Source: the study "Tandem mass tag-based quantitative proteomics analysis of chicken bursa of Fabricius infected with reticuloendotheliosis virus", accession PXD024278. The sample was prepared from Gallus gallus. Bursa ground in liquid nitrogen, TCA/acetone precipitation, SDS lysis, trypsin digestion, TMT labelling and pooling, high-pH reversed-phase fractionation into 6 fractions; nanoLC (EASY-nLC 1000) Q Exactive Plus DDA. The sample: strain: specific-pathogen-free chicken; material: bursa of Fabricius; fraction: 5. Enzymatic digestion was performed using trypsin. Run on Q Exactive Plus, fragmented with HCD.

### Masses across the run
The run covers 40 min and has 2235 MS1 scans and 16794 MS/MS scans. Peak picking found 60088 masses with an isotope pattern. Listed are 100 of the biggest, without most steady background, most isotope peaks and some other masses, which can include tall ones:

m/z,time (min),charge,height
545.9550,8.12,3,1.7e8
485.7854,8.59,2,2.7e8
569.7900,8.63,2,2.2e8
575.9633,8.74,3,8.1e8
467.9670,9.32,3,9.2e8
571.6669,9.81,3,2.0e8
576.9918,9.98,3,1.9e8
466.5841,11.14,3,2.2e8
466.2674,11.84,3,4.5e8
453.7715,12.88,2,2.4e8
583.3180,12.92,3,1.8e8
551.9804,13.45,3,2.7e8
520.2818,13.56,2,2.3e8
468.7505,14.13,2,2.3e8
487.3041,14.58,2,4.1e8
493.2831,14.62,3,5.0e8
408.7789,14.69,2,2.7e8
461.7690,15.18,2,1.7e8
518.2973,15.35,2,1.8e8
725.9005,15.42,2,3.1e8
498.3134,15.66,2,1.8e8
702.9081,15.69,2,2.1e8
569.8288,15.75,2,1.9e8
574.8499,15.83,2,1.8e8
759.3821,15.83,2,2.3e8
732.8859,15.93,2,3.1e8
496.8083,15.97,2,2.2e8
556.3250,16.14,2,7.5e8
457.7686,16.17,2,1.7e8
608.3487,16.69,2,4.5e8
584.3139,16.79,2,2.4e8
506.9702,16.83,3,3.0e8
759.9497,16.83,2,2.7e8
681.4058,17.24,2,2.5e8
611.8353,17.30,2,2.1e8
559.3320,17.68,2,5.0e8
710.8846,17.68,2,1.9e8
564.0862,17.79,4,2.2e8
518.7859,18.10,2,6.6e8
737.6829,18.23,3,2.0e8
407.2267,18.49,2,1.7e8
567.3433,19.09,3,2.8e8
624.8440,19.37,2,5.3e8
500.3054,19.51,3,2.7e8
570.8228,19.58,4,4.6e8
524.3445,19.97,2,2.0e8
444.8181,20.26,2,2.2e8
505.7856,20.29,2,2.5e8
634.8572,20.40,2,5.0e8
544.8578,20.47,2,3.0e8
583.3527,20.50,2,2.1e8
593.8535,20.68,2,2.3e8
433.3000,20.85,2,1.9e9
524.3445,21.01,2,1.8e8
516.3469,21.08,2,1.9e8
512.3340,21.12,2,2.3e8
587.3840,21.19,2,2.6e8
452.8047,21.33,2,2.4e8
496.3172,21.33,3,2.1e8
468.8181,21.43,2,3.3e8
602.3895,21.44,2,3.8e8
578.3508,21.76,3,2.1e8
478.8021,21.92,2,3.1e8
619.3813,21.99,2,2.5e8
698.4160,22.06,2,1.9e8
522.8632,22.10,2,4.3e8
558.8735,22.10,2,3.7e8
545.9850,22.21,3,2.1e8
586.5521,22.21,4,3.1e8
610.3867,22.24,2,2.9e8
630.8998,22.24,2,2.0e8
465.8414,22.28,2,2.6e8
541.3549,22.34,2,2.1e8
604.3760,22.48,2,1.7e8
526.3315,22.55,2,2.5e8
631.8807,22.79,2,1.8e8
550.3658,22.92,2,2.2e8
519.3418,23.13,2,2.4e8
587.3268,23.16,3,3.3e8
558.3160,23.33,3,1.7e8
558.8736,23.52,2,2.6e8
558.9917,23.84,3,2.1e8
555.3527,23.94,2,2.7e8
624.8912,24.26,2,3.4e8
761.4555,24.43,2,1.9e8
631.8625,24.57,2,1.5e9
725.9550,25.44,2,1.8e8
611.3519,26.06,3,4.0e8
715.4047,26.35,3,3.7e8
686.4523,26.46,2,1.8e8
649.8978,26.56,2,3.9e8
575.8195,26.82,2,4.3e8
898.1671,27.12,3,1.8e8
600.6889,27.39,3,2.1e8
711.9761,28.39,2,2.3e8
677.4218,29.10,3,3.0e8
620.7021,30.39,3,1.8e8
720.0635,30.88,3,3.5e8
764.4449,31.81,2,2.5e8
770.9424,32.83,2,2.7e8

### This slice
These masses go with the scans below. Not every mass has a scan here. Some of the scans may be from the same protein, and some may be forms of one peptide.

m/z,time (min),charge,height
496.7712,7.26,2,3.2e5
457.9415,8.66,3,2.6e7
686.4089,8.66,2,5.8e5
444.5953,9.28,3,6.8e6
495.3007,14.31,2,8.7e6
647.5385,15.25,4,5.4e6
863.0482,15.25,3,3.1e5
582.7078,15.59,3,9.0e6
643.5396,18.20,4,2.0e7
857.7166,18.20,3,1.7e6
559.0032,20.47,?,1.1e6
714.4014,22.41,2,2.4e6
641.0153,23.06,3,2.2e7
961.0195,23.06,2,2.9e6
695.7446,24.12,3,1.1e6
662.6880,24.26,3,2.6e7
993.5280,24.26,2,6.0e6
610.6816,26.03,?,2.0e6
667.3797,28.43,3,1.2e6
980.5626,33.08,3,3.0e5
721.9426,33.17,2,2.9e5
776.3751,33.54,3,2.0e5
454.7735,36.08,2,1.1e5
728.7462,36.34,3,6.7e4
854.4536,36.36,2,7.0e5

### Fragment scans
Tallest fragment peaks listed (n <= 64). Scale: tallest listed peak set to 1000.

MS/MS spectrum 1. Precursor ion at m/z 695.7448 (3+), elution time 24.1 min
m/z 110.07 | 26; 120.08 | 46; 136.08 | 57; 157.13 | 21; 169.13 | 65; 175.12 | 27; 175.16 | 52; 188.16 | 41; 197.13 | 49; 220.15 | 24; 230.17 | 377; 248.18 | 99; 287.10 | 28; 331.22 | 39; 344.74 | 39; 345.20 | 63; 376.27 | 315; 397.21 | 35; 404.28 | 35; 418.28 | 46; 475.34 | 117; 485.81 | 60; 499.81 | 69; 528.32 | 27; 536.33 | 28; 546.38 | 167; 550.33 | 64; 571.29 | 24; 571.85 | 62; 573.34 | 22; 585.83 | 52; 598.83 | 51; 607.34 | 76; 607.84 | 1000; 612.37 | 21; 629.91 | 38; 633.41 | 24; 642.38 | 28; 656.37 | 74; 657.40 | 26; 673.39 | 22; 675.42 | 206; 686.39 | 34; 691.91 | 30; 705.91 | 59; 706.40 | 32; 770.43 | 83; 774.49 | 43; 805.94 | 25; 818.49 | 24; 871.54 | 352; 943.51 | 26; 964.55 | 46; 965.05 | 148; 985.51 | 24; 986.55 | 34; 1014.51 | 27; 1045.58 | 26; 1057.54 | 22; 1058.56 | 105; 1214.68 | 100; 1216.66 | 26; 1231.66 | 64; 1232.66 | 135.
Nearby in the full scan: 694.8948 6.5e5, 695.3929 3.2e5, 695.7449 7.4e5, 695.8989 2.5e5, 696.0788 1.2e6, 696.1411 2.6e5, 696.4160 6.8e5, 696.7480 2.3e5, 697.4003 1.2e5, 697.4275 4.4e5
What it could be:
1. [+229.1629]-TK[+229.1629]FYTDPVEAVK[+229.1629] (near certain, 99%)
From: Succinyl-CoA:3-ketoacid-coenzyme A transferase (OXCT1, Q5F3M8)
Annotated peaks:
376.27 y1 +K[+229.1629]
475.34 y2 +V
546.38 y3 +A
675.42 y4 +E
774.49 y5 +V
871.54 y6 +P
331.22 b1 +[+229.1629]-T
344.74 b2++ +K[+229.1629]
418.28 b3++ +F
499.81 b4++ +Y
550.33 b5++ +T
1214.68 b6 +D
607.84 b6++
656.37 b7++ +P
705.91 b8++ +V
770.43 b9++ +E
805.94 b10++ +A
1232.66 y9-H2O
598.83 b6-H2O++
169.13 PV-CO internal
197.13 PV internal
397.21 PVEA internal
120.08 Imm-F
136.08 Imm-Y
230.17 tag ion

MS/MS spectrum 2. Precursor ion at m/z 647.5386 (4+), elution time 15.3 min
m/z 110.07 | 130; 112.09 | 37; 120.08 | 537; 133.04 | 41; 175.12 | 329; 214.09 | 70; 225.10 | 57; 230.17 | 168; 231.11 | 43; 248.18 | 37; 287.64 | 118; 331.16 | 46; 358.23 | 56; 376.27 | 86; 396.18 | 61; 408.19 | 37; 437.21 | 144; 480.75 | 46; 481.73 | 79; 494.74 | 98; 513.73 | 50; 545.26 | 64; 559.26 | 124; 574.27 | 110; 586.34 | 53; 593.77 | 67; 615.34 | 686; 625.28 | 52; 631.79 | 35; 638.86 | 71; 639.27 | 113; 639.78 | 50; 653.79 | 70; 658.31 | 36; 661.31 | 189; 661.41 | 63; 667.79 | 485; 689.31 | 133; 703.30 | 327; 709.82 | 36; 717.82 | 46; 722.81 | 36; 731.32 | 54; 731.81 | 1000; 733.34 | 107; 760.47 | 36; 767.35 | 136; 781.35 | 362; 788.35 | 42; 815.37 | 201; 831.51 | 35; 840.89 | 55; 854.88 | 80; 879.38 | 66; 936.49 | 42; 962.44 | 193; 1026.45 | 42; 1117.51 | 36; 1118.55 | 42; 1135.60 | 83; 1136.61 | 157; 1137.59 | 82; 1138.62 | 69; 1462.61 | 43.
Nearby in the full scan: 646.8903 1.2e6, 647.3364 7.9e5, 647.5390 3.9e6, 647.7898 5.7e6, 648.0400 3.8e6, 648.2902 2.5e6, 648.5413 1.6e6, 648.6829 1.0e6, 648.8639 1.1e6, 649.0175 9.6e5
What it could be:
1. [+229.1629]-REC[+57.0215]PSEEC[+57.0215]GAGVFM[+15.9949]ASHFDR (near certain, 99%)
From: Ubiquitin-ribosomal protein eS31 fusion protein (RPS27A, P79781)
Annotated peaks:
175.12 y1 +R
437.21 y3 +FD
574.27 y4 +H
287.64 y4++
661.31 y5 +S
331.16 y5++
879.38 y7 +M[+15.9949]A
1026.45 y8 +F
513.73 y8++
494.74 b6++
1117.51 b7 +E
559.26 b7++
639.27 b8++ +C[+57.0215]
667.79 b9++ +G
703.30 b10++ +A
1462.61 b11 +G
731.81 b11++
781.35 b12++ +V
854.88 b13++ +F
815.37 y7-CH4SO
962.44 y8-CH4SO
481.73 y8-CH4SO++
658.31 b3-NH3
722.81 b11-H2O++
225.10 SH internal
110.07 Imm-H
112.09 Imm-R-NH3
120.08 Imm-F
133.04 Imm-C(cam)
230.17 tag ion

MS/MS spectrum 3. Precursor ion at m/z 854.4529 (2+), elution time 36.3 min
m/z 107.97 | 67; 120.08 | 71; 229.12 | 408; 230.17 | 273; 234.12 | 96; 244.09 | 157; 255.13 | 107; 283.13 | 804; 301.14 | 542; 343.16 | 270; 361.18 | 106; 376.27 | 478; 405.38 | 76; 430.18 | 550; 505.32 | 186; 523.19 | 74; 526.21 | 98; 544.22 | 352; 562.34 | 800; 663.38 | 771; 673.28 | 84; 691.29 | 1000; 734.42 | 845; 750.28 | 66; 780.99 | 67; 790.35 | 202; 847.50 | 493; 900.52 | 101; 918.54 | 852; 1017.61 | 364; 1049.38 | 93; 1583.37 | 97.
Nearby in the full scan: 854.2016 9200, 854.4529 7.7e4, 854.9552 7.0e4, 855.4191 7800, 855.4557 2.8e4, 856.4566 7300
What it could be: unknown

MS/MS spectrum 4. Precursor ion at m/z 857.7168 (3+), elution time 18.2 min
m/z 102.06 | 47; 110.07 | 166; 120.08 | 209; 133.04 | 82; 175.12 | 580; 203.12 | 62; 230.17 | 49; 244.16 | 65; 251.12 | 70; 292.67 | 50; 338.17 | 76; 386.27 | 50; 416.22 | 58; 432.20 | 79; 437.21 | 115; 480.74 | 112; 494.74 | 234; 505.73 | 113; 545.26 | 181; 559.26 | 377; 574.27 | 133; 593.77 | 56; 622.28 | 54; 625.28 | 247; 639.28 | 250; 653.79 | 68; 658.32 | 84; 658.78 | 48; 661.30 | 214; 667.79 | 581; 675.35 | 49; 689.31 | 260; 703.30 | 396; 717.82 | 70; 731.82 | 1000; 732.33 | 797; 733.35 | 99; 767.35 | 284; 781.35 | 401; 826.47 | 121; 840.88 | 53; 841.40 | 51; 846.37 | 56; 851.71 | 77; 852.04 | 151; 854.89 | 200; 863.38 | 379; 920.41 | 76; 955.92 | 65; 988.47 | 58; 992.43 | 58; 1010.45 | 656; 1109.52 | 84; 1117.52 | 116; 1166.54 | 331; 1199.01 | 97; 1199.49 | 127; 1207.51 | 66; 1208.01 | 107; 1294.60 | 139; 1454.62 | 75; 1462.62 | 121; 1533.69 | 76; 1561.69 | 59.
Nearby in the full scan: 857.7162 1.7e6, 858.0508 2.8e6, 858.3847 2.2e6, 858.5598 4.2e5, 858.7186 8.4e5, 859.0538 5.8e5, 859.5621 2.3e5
Compared with scan 2, the neutral mass is about 16.00 Da lighter. The peaks in common include that scan's b11, b11++, b12++, b13++, y1, y3, y4 and y5. Shifted by that mass, divided by the ion's charge: that scan's y7 to 863.38, y8 to 1010.45, y8++ to 505.73.
What it could be:
1. [+229.1629]-REC[+57.0215]PSEEC[+57.0215]GAGVFMASHFDR (near certain, 99%)
From: Ubiquitin-ribosomal protein eS31 fusion protein (RPS27A, P79781)
Annotated peaks:
175.12 y1 +R
437.21 y3 +FD
574.27 y4 +H
661.30 y5 +S
863.38 y7 +MA
432.20 y7++
1010.45 y8 +F
505.73 y8++
1109.52 y9 +V
1166.54 y10 +G
1294.60 y12 +GA
1454.62 y13 +C[+57.0215]
386.27 b1 +[+229.1629]-R
675.35 b3 +EC[+57.0215]
338.17 b3++
988.47 b6 +PSE
494.74 b6++
1117.52 b7 +E
559.26 b7++
639.28 b8++ +C[+57.0215]
667.79 b9++ +G
703.30 b10++ +A
1462.62 b11 +G
731.82 b11++
1561.69 b12 +V
781.35 b12++
854.89 b13++ +F
920.41 b14++ +M
955.92 b15++ +A
1199.01 b19++
992.43 y8-H2O
658.32 b3-NH3
658.78 b9-H2O++
851.71 precursor-H2O+++
852.04 precursor-NH3+++
102.06 Imm-E
110.07 Imm-H
120.08 Imm-F
133.04 Imm-C(cam)
230.17 tag ion

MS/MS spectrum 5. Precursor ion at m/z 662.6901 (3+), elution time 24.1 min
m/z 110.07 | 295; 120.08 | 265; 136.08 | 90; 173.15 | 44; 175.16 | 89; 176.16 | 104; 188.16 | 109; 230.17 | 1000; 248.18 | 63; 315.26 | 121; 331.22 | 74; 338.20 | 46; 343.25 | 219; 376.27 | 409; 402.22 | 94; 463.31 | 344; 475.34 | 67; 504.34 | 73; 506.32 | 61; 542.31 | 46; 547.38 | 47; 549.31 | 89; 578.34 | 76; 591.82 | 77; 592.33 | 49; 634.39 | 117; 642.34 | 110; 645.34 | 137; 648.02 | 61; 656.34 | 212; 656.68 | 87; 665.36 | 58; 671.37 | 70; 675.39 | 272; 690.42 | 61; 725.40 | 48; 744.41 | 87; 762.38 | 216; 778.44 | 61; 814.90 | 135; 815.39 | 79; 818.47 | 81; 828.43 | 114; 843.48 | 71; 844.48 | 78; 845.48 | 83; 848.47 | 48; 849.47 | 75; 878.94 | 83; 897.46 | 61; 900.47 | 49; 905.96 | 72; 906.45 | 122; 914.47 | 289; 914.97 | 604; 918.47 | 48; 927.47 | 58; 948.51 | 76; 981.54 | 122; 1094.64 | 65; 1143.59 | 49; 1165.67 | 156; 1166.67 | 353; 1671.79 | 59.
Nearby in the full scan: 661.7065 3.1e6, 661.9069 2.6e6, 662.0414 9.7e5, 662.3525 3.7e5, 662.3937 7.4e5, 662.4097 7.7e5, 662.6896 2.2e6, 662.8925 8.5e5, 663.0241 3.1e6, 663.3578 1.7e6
What it could be:
1. [+229.1629]-TGQEVVFVAEPDSK[+229.1629], carrying a sodium ion in place of a proton (+21.982 Da) at an undetermined site (very likely, 90%)
From: Dolichyl-diphosphooligosaccharide--protein glycosyltransferase subunit 2 (RCJMB04_2o15, Q5ZM80)
Annotated peaks:
376.27 y1 +K[+229.1629]
463.31 y2 +S
578.34 y3 +D
675.39 y4 +P
338.20 y4++
897.46 y6 +AE[+21.9819]
1143.59 y8 +FV
671.37 y10++ +VV
828.43 y13++ +GQE
331.22 b1 +[+229.1629]-T
645.34 b4 +GQE
744.41 b5 +V
843.48 b6 +V
656.68 precursor-H2O+++
120.08 Imm-F
230.17 tag ion

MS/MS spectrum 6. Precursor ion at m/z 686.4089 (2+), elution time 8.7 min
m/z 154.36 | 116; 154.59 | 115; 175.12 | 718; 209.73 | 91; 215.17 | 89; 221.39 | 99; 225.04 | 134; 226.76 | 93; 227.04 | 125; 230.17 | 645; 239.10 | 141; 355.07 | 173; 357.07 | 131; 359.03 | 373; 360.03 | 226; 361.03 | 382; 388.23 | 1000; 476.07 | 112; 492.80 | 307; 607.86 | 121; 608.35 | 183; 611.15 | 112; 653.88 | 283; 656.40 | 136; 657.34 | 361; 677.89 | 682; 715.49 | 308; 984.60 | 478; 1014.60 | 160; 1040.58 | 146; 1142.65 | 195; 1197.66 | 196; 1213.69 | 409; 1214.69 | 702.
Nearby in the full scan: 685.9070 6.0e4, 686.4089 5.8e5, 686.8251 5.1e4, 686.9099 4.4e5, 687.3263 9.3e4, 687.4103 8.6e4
What it could be:
1. [+229.1629]-QK[+229.1629]PGDNVR (very likely, 90%)
From: Succinyl-CoA:3-ketoacid-coenzyme A transferase (OXCT1, Q5F3M8)
Annotated peaks:
175.12 y1 +R
388.23 y3 +NV
657.34 y6 +PGD
1014.60 y7 +K[+229.1629]
715.49 b2 +[+229.1629]-QK[+229.1629]
984.60 b5 +PGD
492.80 b5++
230.17 tag ion

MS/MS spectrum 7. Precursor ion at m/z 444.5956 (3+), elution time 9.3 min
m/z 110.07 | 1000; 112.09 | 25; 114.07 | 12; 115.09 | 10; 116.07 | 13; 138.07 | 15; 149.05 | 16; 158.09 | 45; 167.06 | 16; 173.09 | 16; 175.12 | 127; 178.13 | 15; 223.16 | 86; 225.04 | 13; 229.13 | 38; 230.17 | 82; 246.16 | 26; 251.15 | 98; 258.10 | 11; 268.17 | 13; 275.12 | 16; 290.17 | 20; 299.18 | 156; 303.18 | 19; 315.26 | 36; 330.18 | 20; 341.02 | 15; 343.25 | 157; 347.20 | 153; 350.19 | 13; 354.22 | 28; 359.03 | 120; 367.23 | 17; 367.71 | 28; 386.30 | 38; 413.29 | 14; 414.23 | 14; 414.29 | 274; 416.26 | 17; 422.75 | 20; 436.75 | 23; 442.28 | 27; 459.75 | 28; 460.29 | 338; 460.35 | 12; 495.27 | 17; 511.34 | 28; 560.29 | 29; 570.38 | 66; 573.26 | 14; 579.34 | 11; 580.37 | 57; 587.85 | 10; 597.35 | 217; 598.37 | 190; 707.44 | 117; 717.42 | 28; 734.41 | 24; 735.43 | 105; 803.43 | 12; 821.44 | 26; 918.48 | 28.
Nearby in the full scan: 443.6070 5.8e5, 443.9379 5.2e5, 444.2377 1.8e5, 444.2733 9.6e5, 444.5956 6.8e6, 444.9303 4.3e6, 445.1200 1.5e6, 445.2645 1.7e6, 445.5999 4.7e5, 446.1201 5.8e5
What it could be:
1. [+229.1629]-LAPSHHLTAR (near certain, 99%)
From: Dolichyl-diphosphooligosaccharide--protein glycosyltransferase subunit 2 (RCJMB04_2o15, Q5ZM80)
Annotated peaks:
175.12 y1 +R
246.16 y2 +A
347.20 y3 +T
460.29 y4 +L
597.35 y5 +H
299.18 y5++
734.41 y6 +H
367.71 y6++
821.44 y7 +S
918.48 y8 +P
459.75 y8++
495.27 y9++ +A
343.25 b1 +[+229.1629]-L
414.29 b2 +A
511.34 b3 +P
598.37 b4 +S
735.43 b5 +H
436.75 b6++ +H
158.09 y1-NH3
229.13 y2-NH3
330.18 y3-NH3
442.28 y4-H2O
290.17 y5-H2O++
803.43 y7-H2O
717.42 b5-H2O
315.26 a1
386.30 a2
570.38 a4
707.44 a5
173.09 TA internal
223.16 HL-CO internal
251.15 HL internal
275.12 HH internal
110.07 Imm-H
112.09 Imm-R-NH3
230.17 tag ion

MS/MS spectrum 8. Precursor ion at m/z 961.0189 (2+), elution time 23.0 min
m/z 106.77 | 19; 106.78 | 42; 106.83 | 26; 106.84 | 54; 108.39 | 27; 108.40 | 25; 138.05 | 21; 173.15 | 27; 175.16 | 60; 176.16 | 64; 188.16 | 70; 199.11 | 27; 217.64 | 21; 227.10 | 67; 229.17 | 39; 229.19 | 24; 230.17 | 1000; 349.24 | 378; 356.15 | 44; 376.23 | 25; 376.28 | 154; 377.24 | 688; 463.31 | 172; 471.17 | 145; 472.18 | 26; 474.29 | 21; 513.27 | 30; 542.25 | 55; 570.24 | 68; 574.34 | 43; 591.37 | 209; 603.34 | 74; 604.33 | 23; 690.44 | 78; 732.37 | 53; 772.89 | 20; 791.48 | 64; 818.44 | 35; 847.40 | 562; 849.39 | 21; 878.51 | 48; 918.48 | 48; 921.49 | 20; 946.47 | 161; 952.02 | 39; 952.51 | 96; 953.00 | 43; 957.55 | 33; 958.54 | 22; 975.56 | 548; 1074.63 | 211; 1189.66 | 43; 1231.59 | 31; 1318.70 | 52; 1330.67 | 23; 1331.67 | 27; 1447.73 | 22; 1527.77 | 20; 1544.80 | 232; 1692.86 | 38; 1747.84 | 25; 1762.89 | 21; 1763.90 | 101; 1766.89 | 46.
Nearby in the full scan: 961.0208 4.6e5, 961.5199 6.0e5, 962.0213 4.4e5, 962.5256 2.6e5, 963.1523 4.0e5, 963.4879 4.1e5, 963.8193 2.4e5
What it could be:
1. [+229.1629]-FPEEDVPSTVQSK[+229.1629] (near certain, 99%)
From: Dolichyl-diphosphooligosaccharide--protein glycosyltransferase subunit 2 (RCJMB04_2o15, Q5ZM80)
Annotated peaks:
376.28 y1 +K[+229.1629]
463.31 y2 +S
591.37 y3 +Q
690.44 y4 +V
791.48 y5 +T
878.51 y6 +S
975.56 y7 +P
1074.63 y8 +V
1189.66 y9 +D
1318.70 y10 +E
1447.73 y11 +E
1544.80 y12 +P
772.89 y12++
377.24 b1 +[+229.1629]-F
474.29 b2 +P
603.34 b3 +E
732.37 b4 +E
847.40 b5 +D
946.47 b6 +V
1231.59 b9 +PST
1330.67 b10 +V
574.34 y3-NH3
957.55 y7-H2O
958.54 y7-NH3
349.24 a1
918.48 a6
952.02 precursor-H2O++
952.51 precursor-NH3++
199.11 PE-CO internal
227.10 PE internal
356.15 PEE internal
471.17 PEED internal
513.27 PSTVQ internal
570.24 PEEDV internal
230.17 tag ion
1331.67 b10 13C

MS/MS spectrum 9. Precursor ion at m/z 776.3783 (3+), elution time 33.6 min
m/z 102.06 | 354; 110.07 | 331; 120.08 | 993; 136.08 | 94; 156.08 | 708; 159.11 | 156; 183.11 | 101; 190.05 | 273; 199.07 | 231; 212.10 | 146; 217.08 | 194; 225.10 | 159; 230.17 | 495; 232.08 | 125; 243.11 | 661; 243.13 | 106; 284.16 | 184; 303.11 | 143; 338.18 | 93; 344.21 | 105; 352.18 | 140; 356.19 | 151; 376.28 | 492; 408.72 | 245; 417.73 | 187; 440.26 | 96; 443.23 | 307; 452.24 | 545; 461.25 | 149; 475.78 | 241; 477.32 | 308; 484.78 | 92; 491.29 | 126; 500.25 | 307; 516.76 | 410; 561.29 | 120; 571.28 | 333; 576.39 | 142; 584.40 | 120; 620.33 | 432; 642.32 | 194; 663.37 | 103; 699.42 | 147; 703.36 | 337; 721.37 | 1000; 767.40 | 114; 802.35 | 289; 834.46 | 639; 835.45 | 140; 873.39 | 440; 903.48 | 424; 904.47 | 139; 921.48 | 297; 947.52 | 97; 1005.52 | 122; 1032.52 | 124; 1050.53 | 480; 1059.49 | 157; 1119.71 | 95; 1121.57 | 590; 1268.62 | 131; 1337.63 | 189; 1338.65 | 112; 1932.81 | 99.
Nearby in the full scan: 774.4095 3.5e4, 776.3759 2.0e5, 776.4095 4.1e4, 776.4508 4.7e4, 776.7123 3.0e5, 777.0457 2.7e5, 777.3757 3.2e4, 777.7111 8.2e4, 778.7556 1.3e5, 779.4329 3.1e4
What it could be:
1. [+229.1629]-NFETLSEAFSVAC[+57.0215]AAGSLSH (near certain, 99%)
From: Dolichyl-diphosphooligosaccharide--protein glycosyltransferase subunit 2 (RCJMB04_2o15, Q5ZM80)
Annotated peaks:
156.08 y1 +H
243.11 y2 +S
356.19 y3 +L
500.25 y5 +GS
571.28 y6 +A
642.32 y7 +A
802.35 y8 +C[+57.0215]
873.39 y9 +A
1059.49 y11 +SV
344.21 b1 +[+229.1629]-N
491.29 b2 +F
620.33 b3 +E
721.37 b4 +T
834.46 b5 +L
921.48 b6 +S
1050.53 b7 +E
1121.57 b8 +A
225.10 y2-H2O
338.18 y3-H2O
703.36 b4-H2O
903.48 b6-H2O
1032.52 b7-H2O
1338.65 b10-NH3
199.07 SE-H2O internal
217.08 SE internal
232.08 AC[+57.0215] internal
303.11 AC[+57.0215]A internal
102.06 Imm-E
110.07 Imm-H
120.08 Imm-F
230.17 tag ion

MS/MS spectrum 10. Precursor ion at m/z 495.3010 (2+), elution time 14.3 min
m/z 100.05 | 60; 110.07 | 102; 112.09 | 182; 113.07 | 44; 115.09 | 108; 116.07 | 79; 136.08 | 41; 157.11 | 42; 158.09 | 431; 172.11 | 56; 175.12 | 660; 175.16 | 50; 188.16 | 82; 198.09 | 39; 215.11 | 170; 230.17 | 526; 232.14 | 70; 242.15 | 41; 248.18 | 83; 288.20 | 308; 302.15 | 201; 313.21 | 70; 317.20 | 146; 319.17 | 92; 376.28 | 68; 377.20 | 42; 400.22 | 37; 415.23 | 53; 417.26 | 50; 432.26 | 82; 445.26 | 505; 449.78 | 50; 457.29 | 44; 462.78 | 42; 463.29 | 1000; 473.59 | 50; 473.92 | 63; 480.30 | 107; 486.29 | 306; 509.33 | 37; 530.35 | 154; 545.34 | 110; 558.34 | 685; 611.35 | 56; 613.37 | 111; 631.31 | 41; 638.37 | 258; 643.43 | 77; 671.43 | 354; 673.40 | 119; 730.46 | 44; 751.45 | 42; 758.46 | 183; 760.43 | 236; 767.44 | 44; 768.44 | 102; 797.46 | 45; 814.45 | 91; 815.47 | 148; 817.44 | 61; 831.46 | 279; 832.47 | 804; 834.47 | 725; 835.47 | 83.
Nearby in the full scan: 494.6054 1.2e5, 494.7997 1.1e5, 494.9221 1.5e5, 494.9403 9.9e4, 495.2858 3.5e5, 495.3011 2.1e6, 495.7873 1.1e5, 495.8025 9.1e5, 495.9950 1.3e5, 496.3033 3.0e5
What it could be:
1. [+229.1629]-SQLLSGR (near certain, 99%)
From: Arylsulfatase B (ARSB, A0A8V0YLN5)
Annotated peaks:
175.12 y1 +R
232.14 y2 +G
319.17 y3 +S
432.26 y4 +L
545.34 y5 +L
673.40 y6 +Q
317.20 b1 +[+229.1629]-S
445.26 b2 +Q
558.34 b3 +L
671.43 b4 +L
758.46 b5 +S
157.11 y1-H2O
158.09 y1-NH3
215.11 y2-NH3
302.15 y3-NH3
415.23 y4-NH3
797.46 b6-H2O
417.26 a2
530.35 a3
643.43 a4
486.29 precursor-H2O++
242.15 QL internal
112.09 Imm-R-NH3
230.17 tag ion

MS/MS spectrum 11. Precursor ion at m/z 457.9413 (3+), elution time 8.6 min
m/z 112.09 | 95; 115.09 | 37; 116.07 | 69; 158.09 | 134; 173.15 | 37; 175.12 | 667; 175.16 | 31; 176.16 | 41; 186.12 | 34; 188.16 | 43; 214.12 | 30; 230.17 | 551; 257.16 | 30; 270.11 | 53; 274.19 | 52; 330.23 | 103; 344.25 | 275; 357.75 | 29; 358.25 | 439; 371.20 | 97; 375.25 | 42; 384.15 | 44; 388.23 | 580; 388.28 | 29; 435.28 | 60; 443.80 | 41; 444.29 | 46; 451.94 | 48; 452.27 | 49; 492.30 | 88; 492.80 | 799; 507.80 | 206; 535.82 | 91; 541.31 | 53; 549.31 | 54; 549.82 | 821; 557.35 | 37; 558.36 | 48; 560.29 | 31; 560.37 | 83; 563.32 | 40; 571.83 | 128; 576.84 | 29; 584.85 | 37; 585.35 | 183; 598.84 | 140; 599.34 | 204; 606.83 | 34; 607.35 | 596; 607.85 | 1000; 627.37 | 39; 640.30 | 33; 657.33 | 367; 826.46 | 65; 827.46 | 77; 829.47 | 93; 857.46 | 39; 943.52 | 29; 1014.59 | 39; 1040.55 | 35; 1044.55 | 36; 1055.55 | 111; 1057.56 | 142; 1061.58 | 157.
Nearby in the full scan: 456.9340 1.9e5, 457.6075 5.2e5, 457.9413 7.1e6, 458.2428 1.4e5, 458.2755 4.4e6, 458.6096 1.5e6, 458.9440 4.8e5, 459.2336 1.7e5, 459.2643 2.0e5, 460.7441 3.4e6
The same neutral mass as scan 6, at another charge and at about the same time. Recurring here: that scan's b5++, y1, y3, y6 and y7.
What it could be:
1. [+229.1629]-QK[+229.1629]PGDNVR (near certain, 99%)
From: Succinyl-CoA:3-ketoacid-coenzyme A transferase (OXCT1, Q5F3M8)
Annotated peaks:
175.12 y1 +R
274.19 y2 +V
388.23 y3 +N
657.33 y6 +PGD
1014.59 y7 +K[+229.1629]
507.80 y7++
358.25 b2++ +[+229.1629]-QK[+229.1629]
435.28 b4++ +PG
492.80 b5++ +D
549.82 b6++ +N
158.09 y1-NH3
257.16 y2-NH3
371.20 y3-NH3
640.30 y6-NH3
541.31 b6-NH3++
330.23 a1
451.94 precursor-H2O+++
452.27 precursor-NH3+++
186.12 NV-CO internal
214.12 NV internal
270.11 PGD internal
384.15 PGDN internal
627.37 K[+229.1629]PGD internal
112.09 Imm-R-NH3
230.17 tag ion

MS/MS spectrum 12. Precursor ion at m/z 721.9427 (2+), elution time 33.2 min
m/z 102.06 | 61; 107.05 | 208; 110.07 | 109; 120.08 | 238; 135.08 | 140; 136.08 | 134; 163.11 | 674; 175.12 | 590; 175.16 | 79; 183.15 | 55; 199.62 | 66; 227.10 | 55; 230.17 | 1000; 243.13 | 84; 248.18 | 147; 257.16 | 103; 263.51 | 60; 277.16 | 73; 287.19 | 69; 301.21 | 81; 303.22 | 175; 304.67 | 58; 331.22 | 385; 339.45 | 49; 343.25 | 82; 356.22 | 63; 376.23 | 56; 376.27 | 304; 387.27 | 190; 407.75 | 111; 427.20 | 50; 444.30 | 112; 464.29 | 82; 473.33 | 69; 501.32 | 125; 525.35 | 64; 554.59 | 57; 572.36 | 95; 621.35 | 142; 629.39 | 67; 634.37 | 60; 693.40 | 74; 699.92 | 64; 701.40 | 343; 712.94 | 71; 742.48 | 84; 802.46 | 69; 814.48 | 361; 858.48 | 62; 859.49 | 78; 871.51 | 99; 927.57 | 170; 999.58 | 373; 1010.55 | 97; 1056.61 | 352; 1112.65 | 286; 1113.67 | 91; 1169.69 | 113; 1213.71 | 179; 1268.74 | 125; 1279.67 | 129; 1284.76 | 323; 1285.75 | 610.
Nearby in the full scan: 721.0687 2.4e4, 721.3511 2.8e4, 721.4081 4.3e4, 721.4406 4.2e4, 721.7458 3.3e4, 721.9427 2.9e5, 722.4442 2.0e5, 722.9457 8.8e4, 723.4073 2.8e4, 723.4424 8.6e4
What it could be:
1. [+229.1629]-TIGAELIELVR (near certain, 99%)
From: NCK interacting protein with SH3 domain (NCKIPSD, E1C7M3)
Annotated peaks:
175.12 y1 +R
387.27 y3 +LV
629.39 y5 +IE
742.48 y6 +L
871.51 y7 +E
999.58 y9 +GA
1112.65 y10 +I
331.22 b1 +[+229.1629]-T
444.30 b2 +I
501.32 b3 +G
572.36 b4 +A
701.40 b5 +E
814.48 b6 +L
927.57 b7 +I
1056.61 b8 +E
1169.69 b9 +L
257.16 y2-NH3
303.22 a1
473.33 a3
712.94 precursor-H2O++
356.22 ELI internal
102.06 Imm-E
230.17 tag ion

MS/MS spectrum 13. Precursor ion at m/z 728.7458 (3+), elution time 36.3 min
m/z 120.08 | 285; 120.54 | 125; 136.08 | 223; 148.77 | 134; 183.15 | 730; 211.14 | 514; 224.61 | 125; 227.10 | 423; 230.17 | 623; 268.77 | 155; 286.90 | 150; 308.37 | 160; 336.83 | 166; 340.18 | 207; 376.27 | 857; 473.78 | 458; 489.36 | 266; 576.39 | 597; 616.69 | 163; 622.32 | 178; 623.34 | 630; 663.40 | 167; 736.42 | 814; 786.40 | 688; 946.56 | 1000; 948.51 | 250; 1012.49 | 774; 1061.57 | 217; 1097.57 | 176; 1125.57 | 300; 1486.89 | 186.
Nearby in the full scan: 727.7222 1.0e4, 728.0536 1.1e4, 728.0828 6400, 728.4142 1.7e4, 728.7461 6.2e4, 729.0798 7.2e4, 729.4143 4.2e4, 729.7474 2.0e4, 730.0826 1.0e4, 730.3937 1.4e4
What it could be:
1. [+229.1629]-VFM[+15.9949]YPELLPIC[+57.0215]SLK[+229.1629] (near certain, 99%)
From: GON-4-like protein (GON4L, A0A8V1ADR8)
Annotated peaks:
376.27 y1 +K[+229.1629]
489.36 y2 +L
576.39 y3 +S
736.42 y4 +C[+57.0215]
946.56 y6 +PI
473.78 y6++
623.34 b3 +[+229.1629]-VFM[+15.9949]
786.40 b4 +Y
1012.49 b6 +PE
1125.57 b7 +L
183.15 LP-CO internal
211.14 LP internal
227.10 PE internal
120.08 Imm-F
136.08 Imm-Y
230.17 tag ion

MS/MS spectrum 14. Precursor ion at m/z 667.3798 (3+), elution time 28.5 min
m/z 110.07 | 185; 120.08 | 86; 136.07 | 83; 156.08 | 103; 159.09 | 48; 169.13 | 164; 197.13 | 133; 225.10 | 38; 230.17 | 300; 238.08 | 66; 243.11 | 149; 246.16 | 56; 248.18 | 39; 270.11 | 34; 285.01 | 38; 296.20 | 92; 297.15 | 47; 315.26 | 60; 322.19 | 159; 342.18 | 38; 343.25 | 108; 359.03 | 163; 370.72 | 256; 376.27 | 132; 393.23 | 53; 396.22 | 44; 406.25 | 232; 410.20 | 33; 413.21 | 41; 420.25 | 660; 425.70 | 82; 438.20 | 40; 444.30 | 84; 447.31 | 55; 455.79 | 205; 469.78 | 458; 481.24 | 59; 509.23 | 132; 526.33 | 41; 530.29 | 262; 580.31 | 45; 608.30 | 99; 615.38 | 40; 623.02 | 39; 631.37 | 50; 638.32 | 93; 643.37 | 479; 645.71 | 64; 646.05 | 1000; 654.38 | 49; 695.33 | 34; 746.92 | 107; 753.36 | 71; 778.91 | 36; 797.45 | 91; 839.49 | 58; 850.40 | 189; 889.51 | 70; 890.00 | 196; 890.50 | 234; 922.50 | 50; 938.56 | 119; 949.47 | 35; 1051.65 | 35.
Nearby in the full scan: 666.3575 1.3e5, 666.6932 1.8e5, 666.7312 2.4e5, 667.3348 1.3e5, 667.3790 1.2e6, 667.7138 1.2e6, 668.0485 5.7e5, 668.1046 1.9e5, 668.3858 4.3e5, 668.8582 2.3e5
What it could be:
1. [+229.1629]-YHLPVVIVPDGPAAVSH (near certain, 99%)
From: Dolichyl-diphosphooligosaccharide--protein glycosyltransferase subunit 2 (RCJMB04_2o15, Q5ZM80)
Annotated peaks:
156.08 y1 +H
243.11 y2 +S
342.18 y3 +V
413.21 y4 +A
638.32 y7 +GPA
753.36 y8 +D
850.40 y9 +P
425.70 y9++
949.47 y10 +V
393.23 b1 +[+229.1629]-Y
530.29 b2 +H
643.37 b3 +L
322.19 b3++
370.72 b4++ +P
839.49 b5 +V
420.25 b5++
938.56 b6 +V
469.78 b6++
1051.65 b7 +I
526.33 b7++
225.10 y2-H2O
615.38 a3
169.13 PV-CO internal
197.13 PV internal
270.11 PDG internal
296.20 PVV internal
297.15 GPAA internal
438.20 PDGPA internal
509.23 PDGPAA internal
110.07 Imm-H
136.07 Imm-Y
230.17 tag ion

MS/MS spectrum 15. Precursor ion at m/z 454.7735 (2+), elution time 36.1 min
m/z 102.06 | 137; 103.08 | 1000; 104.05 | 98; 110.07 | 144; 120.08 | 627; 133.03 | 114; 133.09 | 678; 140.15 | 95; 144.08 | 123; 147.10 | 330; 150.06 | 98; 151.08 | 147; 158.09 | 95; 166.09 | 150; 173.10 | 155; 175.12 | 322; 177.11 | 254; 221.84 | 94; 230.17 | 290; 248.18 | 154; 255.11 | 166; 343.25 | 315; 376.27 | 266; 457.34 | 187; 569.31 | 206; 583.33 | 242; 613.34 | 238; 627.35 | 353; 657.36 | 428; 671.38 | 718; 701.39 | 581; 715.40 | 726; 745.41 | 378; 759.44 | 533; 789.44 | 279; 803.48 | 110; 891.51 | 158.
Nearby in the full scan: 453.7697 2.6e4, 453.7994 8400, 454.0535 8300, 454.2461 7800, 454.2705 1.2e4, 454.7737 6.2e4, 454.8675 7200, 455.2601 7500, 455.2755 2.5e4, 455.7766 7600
What it could be: no confident match

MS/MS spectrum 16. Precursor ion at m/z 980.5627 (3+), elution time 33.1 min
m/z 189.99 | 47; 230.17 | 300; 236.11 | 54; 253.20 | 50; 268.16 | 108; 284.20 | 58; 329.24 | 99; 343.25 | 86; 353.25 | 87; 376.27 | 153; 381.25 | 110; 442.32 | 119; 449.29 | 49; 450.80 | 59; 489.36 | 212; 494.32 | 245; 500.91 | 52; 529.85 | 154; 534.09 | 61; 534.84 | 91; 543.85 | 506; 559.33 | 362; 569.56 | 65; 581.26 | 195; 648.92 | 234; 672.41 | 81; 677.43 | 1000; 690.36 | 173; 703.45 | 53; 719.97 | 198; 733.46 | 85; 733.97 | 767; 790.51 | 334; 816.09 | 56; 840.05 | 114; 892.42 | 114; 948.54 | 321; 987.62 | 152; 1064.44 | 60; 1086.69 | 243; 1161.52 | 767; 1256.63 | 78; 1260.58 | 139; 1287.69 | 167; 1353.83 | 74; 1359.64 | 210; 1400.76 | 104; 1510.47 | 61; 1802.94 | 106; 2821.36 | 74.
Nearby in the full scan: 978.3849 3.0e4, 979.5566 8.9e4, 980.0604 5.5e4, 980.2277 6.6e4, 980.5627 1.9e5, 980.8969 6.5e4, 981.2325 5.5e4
What it could be:
1. [+229.1629]-LK[+229.1629]EASVPLGIIVVPGDSDLELC[+57.0215]R as its M+1 isotope (near certain, 99%)
From: Diacylglycerol kinase (DGKZ, A0A8V0ZZI8)
Annotated peaks:
690.36 y5
892.42 y7 +SD
1161.52 y10 +PGD
581.26 y10++
1260.58 y11 +V
343.25 b1 +[+229.1629]-L
450.80 b4++ +K[+229.1629]EA
987.62 b5 +S
494.32 b5++
1086.69 b6 +V
543.85 b6++
648.92 b8++ +PL
677.43 b9++ +G
733.97 b10++ +I
790.51 b11++ +I
840.05 b12++ +V
534.84 b6-H2O++
268.16 PLG internal
284.20 LGI internal
381.25 PLGI internal
230.17 tag ion

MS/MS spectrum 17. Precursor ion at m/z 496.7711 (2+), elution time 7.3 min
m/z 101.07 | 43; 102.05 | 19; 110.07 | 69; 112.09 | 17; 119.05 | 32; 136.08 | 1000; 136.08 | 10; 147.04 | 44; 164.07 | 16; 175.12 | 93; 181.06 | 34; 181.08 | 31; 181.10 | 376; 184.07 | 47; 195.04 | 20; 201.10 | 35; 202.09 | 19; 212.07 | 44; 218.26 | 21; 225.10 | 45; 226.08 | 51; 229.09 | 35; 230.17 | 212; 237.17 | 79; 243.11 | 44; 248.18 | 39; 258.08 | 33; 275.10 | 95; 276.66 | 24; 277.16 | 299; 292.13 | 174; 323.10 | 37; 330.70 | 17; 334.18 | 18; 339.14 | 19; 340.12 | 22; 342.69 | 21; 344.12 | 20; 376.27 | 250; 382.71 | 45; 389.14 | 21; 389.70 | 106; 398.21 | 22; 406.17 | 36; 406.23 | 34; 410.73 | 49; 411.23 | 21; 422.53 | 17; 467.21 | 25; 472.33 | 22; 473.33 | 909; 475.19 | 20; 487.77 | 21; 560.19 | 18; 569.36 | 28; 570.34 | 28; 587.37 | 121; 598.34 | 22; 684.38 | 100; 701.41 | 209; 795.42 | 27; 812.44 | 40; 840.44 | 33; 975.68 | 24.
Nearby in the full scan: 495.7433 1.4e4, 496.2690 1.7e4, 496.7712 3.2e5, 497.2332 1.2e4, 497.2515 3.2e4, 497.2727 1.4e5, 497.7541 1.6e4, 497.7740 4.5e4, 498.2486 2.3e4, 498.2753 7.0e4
What it could be: unidentified

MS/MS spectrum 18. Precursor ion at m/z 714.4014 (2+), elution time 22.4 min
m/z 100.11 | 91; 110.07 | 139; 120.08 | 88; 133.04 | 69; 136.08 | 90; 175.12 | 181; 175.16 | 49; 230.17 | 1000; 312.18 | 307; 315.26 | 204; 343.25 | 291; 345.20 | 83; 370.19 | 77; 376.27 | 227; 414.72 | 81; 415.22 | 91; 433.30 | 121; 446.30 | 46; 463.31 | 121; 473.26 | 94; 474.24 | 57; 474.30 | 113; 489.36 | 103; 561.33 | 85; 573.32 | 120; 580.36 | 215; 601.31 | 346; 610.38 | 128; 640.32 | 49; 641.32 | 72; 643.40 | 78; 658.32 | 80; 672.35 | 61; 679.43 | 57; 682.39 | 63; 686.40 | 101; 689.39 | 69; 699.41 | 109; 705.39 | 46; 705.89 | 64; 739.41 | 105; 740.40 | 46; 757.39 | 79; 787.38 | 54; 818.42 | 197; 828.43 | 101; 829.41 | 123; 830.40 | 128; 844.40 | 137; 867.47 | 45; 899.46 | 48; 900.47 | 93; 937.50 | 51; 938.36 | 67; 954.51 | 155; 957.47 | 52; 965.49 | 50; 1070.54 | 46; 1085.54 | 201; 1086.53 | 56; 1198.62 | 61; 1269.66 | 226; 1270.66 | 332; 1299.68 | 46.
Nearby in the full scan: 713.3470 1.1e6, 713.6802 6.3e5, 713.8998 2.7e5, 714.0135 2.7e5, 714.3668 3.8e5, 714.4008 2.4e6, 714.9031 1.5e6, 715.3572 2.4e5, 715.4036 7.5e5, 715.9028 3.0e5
What it could be:
1. [+229.1629]-IMSQEFSK[+229.1629] (near certain, 99%)
From: E3 ubiquitin-protein ligase BRE1A (RNF20, Q5ZLS3)
Annotated peaks:
376.27 y1 +K[+229.1629]
463.31 y2 +S
610.38 y3 +F
739.41 y4 +E
867.47 y5 +Q
954.51 y6 +S
1085.54 y7 +M
343.25 b1 +[+229.1629]-I
474.30 b2 +M
561.33 b3 +S
689.39 b4 +Q
818.42 b5 +E
965.49 b6 +F
937.50 y6-NH3
672.35 b4-NH3
315.26 a1
446.30 a2
705.39 precursor-H2O++
705.89 precursor-NH3++
120.08 Imm-F
230.17 tag ion

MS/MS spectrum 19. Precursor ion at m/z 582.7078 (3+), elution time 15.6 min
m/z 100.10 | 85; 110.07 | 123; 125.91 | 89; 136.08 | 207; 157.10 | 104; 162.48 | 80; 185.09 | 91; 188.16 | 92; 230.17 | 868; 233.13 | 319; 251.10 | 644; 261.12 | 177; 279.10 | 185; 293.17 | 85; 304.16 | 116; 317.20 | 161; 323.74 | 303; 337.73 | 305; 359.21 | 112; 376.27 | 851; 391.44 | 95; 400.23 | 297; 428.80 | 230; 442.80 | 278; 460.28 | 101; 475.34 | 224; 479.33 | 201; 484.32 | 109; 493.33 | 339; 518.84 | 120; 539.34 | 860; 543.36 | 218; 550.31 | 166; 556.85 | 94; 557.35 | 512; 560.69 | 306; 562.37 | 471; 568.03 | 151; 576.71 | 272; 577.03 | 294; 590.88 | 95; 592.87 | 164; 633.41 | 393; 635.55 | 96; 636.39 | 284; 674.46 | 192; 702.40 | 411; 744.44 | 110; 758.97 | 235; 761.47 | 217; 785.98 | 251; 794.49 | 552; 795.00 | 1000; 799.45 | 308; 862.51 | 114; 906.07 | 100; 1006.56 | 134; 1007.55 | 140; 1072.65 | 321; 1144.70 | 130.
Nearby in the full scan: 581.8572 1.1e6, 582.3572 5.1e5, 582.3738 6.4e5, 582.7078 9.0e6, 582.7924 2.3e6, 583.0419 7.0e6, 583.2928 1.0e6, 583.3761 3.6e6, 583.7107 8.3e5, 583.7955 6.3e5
What it could be:
1. [+229.1629]-SK[+229.1629]PLTQASVK[+229.1629] (near certain, 99%)
From: Dolichyl-diphosphooligosaccharide--protein glycosyltransferase subunit 2 (RCJMB04_2o15, Q5ZM80)
Annotated peaks:
376.27 y1 +K[+229.1629]
475.34 y2 +V
562.37 y3 +S
633.41 y4 +A
761.47 y5 +Q
862.51 y6 +T
1072.65 y8 +PL
317.20 b1 +[+229.1629]-S
674.46 b2 +K[+229.1629]
337.73 b2++
442.80 b4++ +PL
493.33 b5++ +T
557.35 b6++ +Q
592.87 b7++ +A
636.39 b8++ +S
744.44 y5-NH3
484.32 b5-H2O++
576.71 precursor-H2O+++
577.03 precursor-NH3+++
230.17 tag ion

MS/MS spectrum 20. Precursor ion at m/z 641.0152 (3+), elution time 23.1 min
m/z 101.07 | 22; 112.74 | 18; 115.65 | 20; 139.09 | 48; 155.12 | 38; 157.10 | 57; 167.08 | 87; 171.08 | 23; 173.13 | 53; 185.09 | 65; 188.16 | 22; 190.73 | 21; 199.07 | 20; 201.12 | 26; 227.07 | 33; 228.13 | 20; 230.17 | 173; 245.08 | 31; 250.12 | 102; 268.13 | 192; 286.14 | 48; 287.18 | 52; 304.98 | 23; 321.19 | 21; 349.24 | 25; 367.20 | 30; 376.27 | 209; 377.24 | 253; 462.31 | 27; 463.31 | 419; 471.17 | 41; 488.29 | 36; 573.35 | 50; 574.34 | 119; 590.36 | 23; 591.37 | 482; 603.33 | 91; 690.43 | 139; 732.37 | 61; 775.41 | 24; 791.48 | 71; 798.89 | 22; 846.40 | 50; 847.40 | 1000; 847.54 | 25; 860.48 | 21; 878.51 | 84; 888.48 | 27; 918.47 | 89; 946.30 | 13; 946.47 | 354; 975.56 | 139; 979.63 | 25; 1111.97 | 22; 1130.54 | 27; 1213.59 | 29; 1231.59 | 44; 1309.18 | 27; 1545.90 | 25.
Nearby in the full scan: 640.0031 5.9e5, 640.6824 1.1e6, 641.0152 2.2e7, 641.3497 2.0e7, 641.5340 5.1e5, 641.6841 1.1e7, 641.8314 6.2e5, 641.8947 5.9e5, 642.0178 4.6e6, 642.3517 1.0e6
Same neutral mass as scan 8, in a different charge state and at about the same time. Recurring here: scan 8's b9, y1, y2, y3, y4, y5, y6 and y7.
What it could be:
1. [+229.1629]-FPEEDVPSTVQSK[+229.1629] (near certain, 99%)
From: Dolichyl-diphosphooligosaccharide--protein glycosyltransferase subunit 2 (RCJMB04_2o15, Q5ZM80)
Annotated peaks:
376.27 y1 +K[+229.1629]
463.31 y2 +S
591.37 y3 +Q
690.43 y4 +V
791.48 y5 +T
878.51 y6 +S
975.56 y7 +P
488.29 y7++
377.24 b1 +[+229.1629]-F
603.33 b3 +PE
732.37 b4 +E
847.40 b5 +D
946.47 b6 +V
1130.54 b8 +PS
1231.59 b9 +T
573.35 y3-H2O
574.34 y3-NH3
287.18 y3-H2O++
1213.59 b9-H2O
349.24 a1
918.47 a6
157.10 PS-CO internal
167.08 PS-H2O internal
173.13 TV-CO internal
185.09 PS internal
201.12 TV internal
227.07 ED-H2O internal
228.13 VQ internal
245.08 ED internal
268.13 PST-H2O internal
286.14 PST internal
471.17 PEED internal
101.07 Imm-Q
230.17 tag ion

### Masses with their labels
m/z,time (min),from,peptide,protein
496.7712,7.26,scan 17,unassigned,-
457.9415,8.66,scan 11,[+229.1629]-QK[+229.1629]PGDNVR,OXCT1
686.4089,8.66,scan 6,[+229.1629]-QK[+229.1629]PGDNVR,OXCT1
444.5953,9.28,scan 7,[+229.1629]-LAPSHHLTAR,Dolichyl-diphosphooligosaccharide--protein glycosyltransferase subunit 2 (Q5ZM80)
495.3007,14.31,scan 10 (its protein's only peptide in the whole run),[+229.1629]-SQLLSGR,ARSB (rests on one peptide)
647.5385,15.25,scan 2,[+229.1629]-REC[+57.0215]PSEEC[+57.0215]GAGVFM[+15.9949]ASHFDR,RPS27A
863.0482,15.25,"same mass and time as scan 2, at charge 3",[+229.1629]-REC[+57.0215]PSEEC[+57.0215]GAGVFM[+15.9949]ASHFDR,RPS27A
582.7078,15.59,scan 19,[+229.1629]-SK[+229.1629]PLTQASVK[+229.1629],Dolichyl-diphosphooligosaccharide--protein glycosyltransferase subunit 2 (Q5ZM80)
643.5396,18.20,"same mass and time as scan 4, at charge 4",[+229.1629]-REC[+57.0215]PSEEC[+57.0215]GAGVFMASHFDR,RPS27A
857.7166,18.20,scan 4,[+229.1629]-REC[+57.0215]PSEEC[+57.0215]GAGVFMASHFDR,RPS27A
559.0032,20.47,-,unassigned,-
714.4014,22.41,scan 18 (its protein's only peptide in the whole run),[+229.1629]-IMSQEFSK[+229.1629],RNF20 (rests on one peptide)
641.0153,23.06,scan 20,[+229.1629]-FPEEDVPSTVQSK[+229.1629],Dolichyl-diphosphooligosaccharide--protein glycosyltransferase subunit 2 (Q5ZM80)
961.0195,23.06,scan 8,[+229.1629]-FPEEDVPSTVQSK[+229.1629],Dolichyl-diphosphooligosaccharide--protein glycosyltransferase subunit 2 (Q5ZM80)
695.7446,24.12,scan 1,[+229.1629]-TK[+229.1629]FYTDPVEAVK[+229.1629],OXCT1
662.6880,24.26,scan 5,"[+229.1629]-TGQEVVFVAEPDSK[+229.1629] and a sodium ion in place of a proton (+21.982 Da), position not fixed by the fragments",Dolichyl-diphosphooligosaccharide--protein glycosyltransferase subunit 2 (Q5ZM80)
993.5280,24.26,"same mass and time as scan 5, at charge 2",[+229.1629]-TGQEVVFVAEPDSK[+229.1629] with a sodium ion in place of a proton (+21.982 Da) (unlocalised),Dolichyl-diphosphooligosaccharide--protein glycosyltransferase subunit 2 (Q5ZM80)
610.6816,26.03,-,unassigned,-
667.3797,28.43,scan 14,[+229.1629]-YHLPVVIVPDGPAAVSH,Dolichyl-diphosphooligosaccharide--protein glycosyltransferase subunit 2 (Q5ZM80)
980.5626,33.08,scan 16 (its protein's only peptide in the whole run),[+229.1629]-LK[+229.1629]EASVPLGIIVVPGDSDLELC[+57.0215]R as its M+1 isotope,DGKZ (rests on one peptide)
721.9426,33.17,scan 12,[+229.1629]-TIGAELIELVR,NCKIPSD
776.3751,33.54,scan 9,[+229.1629]-NFETLSEAFSVAC[+57.0215]AAGSLSH,Dolichyl-diphosphooligosaccharide--protein glycosyltransferase subunit 2 (Q5ZM80)
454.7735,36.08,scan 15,unassigned,-
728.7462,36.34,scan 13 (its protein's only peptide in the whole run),[+229.1629]-VFM[+15.9949]YPELLPIC[+57.0215]SLK[+229.1629],GON4L (rests on one peptide)
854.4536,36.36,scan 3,unassigned,-

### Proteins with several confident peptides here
- Scans 1, 6 and 11: 2 peptides of Succinyl-CoA:3-ketoacid-coenzyme A transferase (OXCT1, Q5F3M8). These scans cover residues 40-51 and 294-301 of its 517 residues.
- Scans 5, 7, 8, 9, 14, 19 and 20: 6 peptides of Dolichyl-diphosphooligosaccharide--protein glycosyltransferase subunit 2 (RCJMB04_2o15, Q5ZM80). These scans cover residues 24-33, 246-265, 268-284, 298-307, 444-457 and 506-518 of its 631 residues.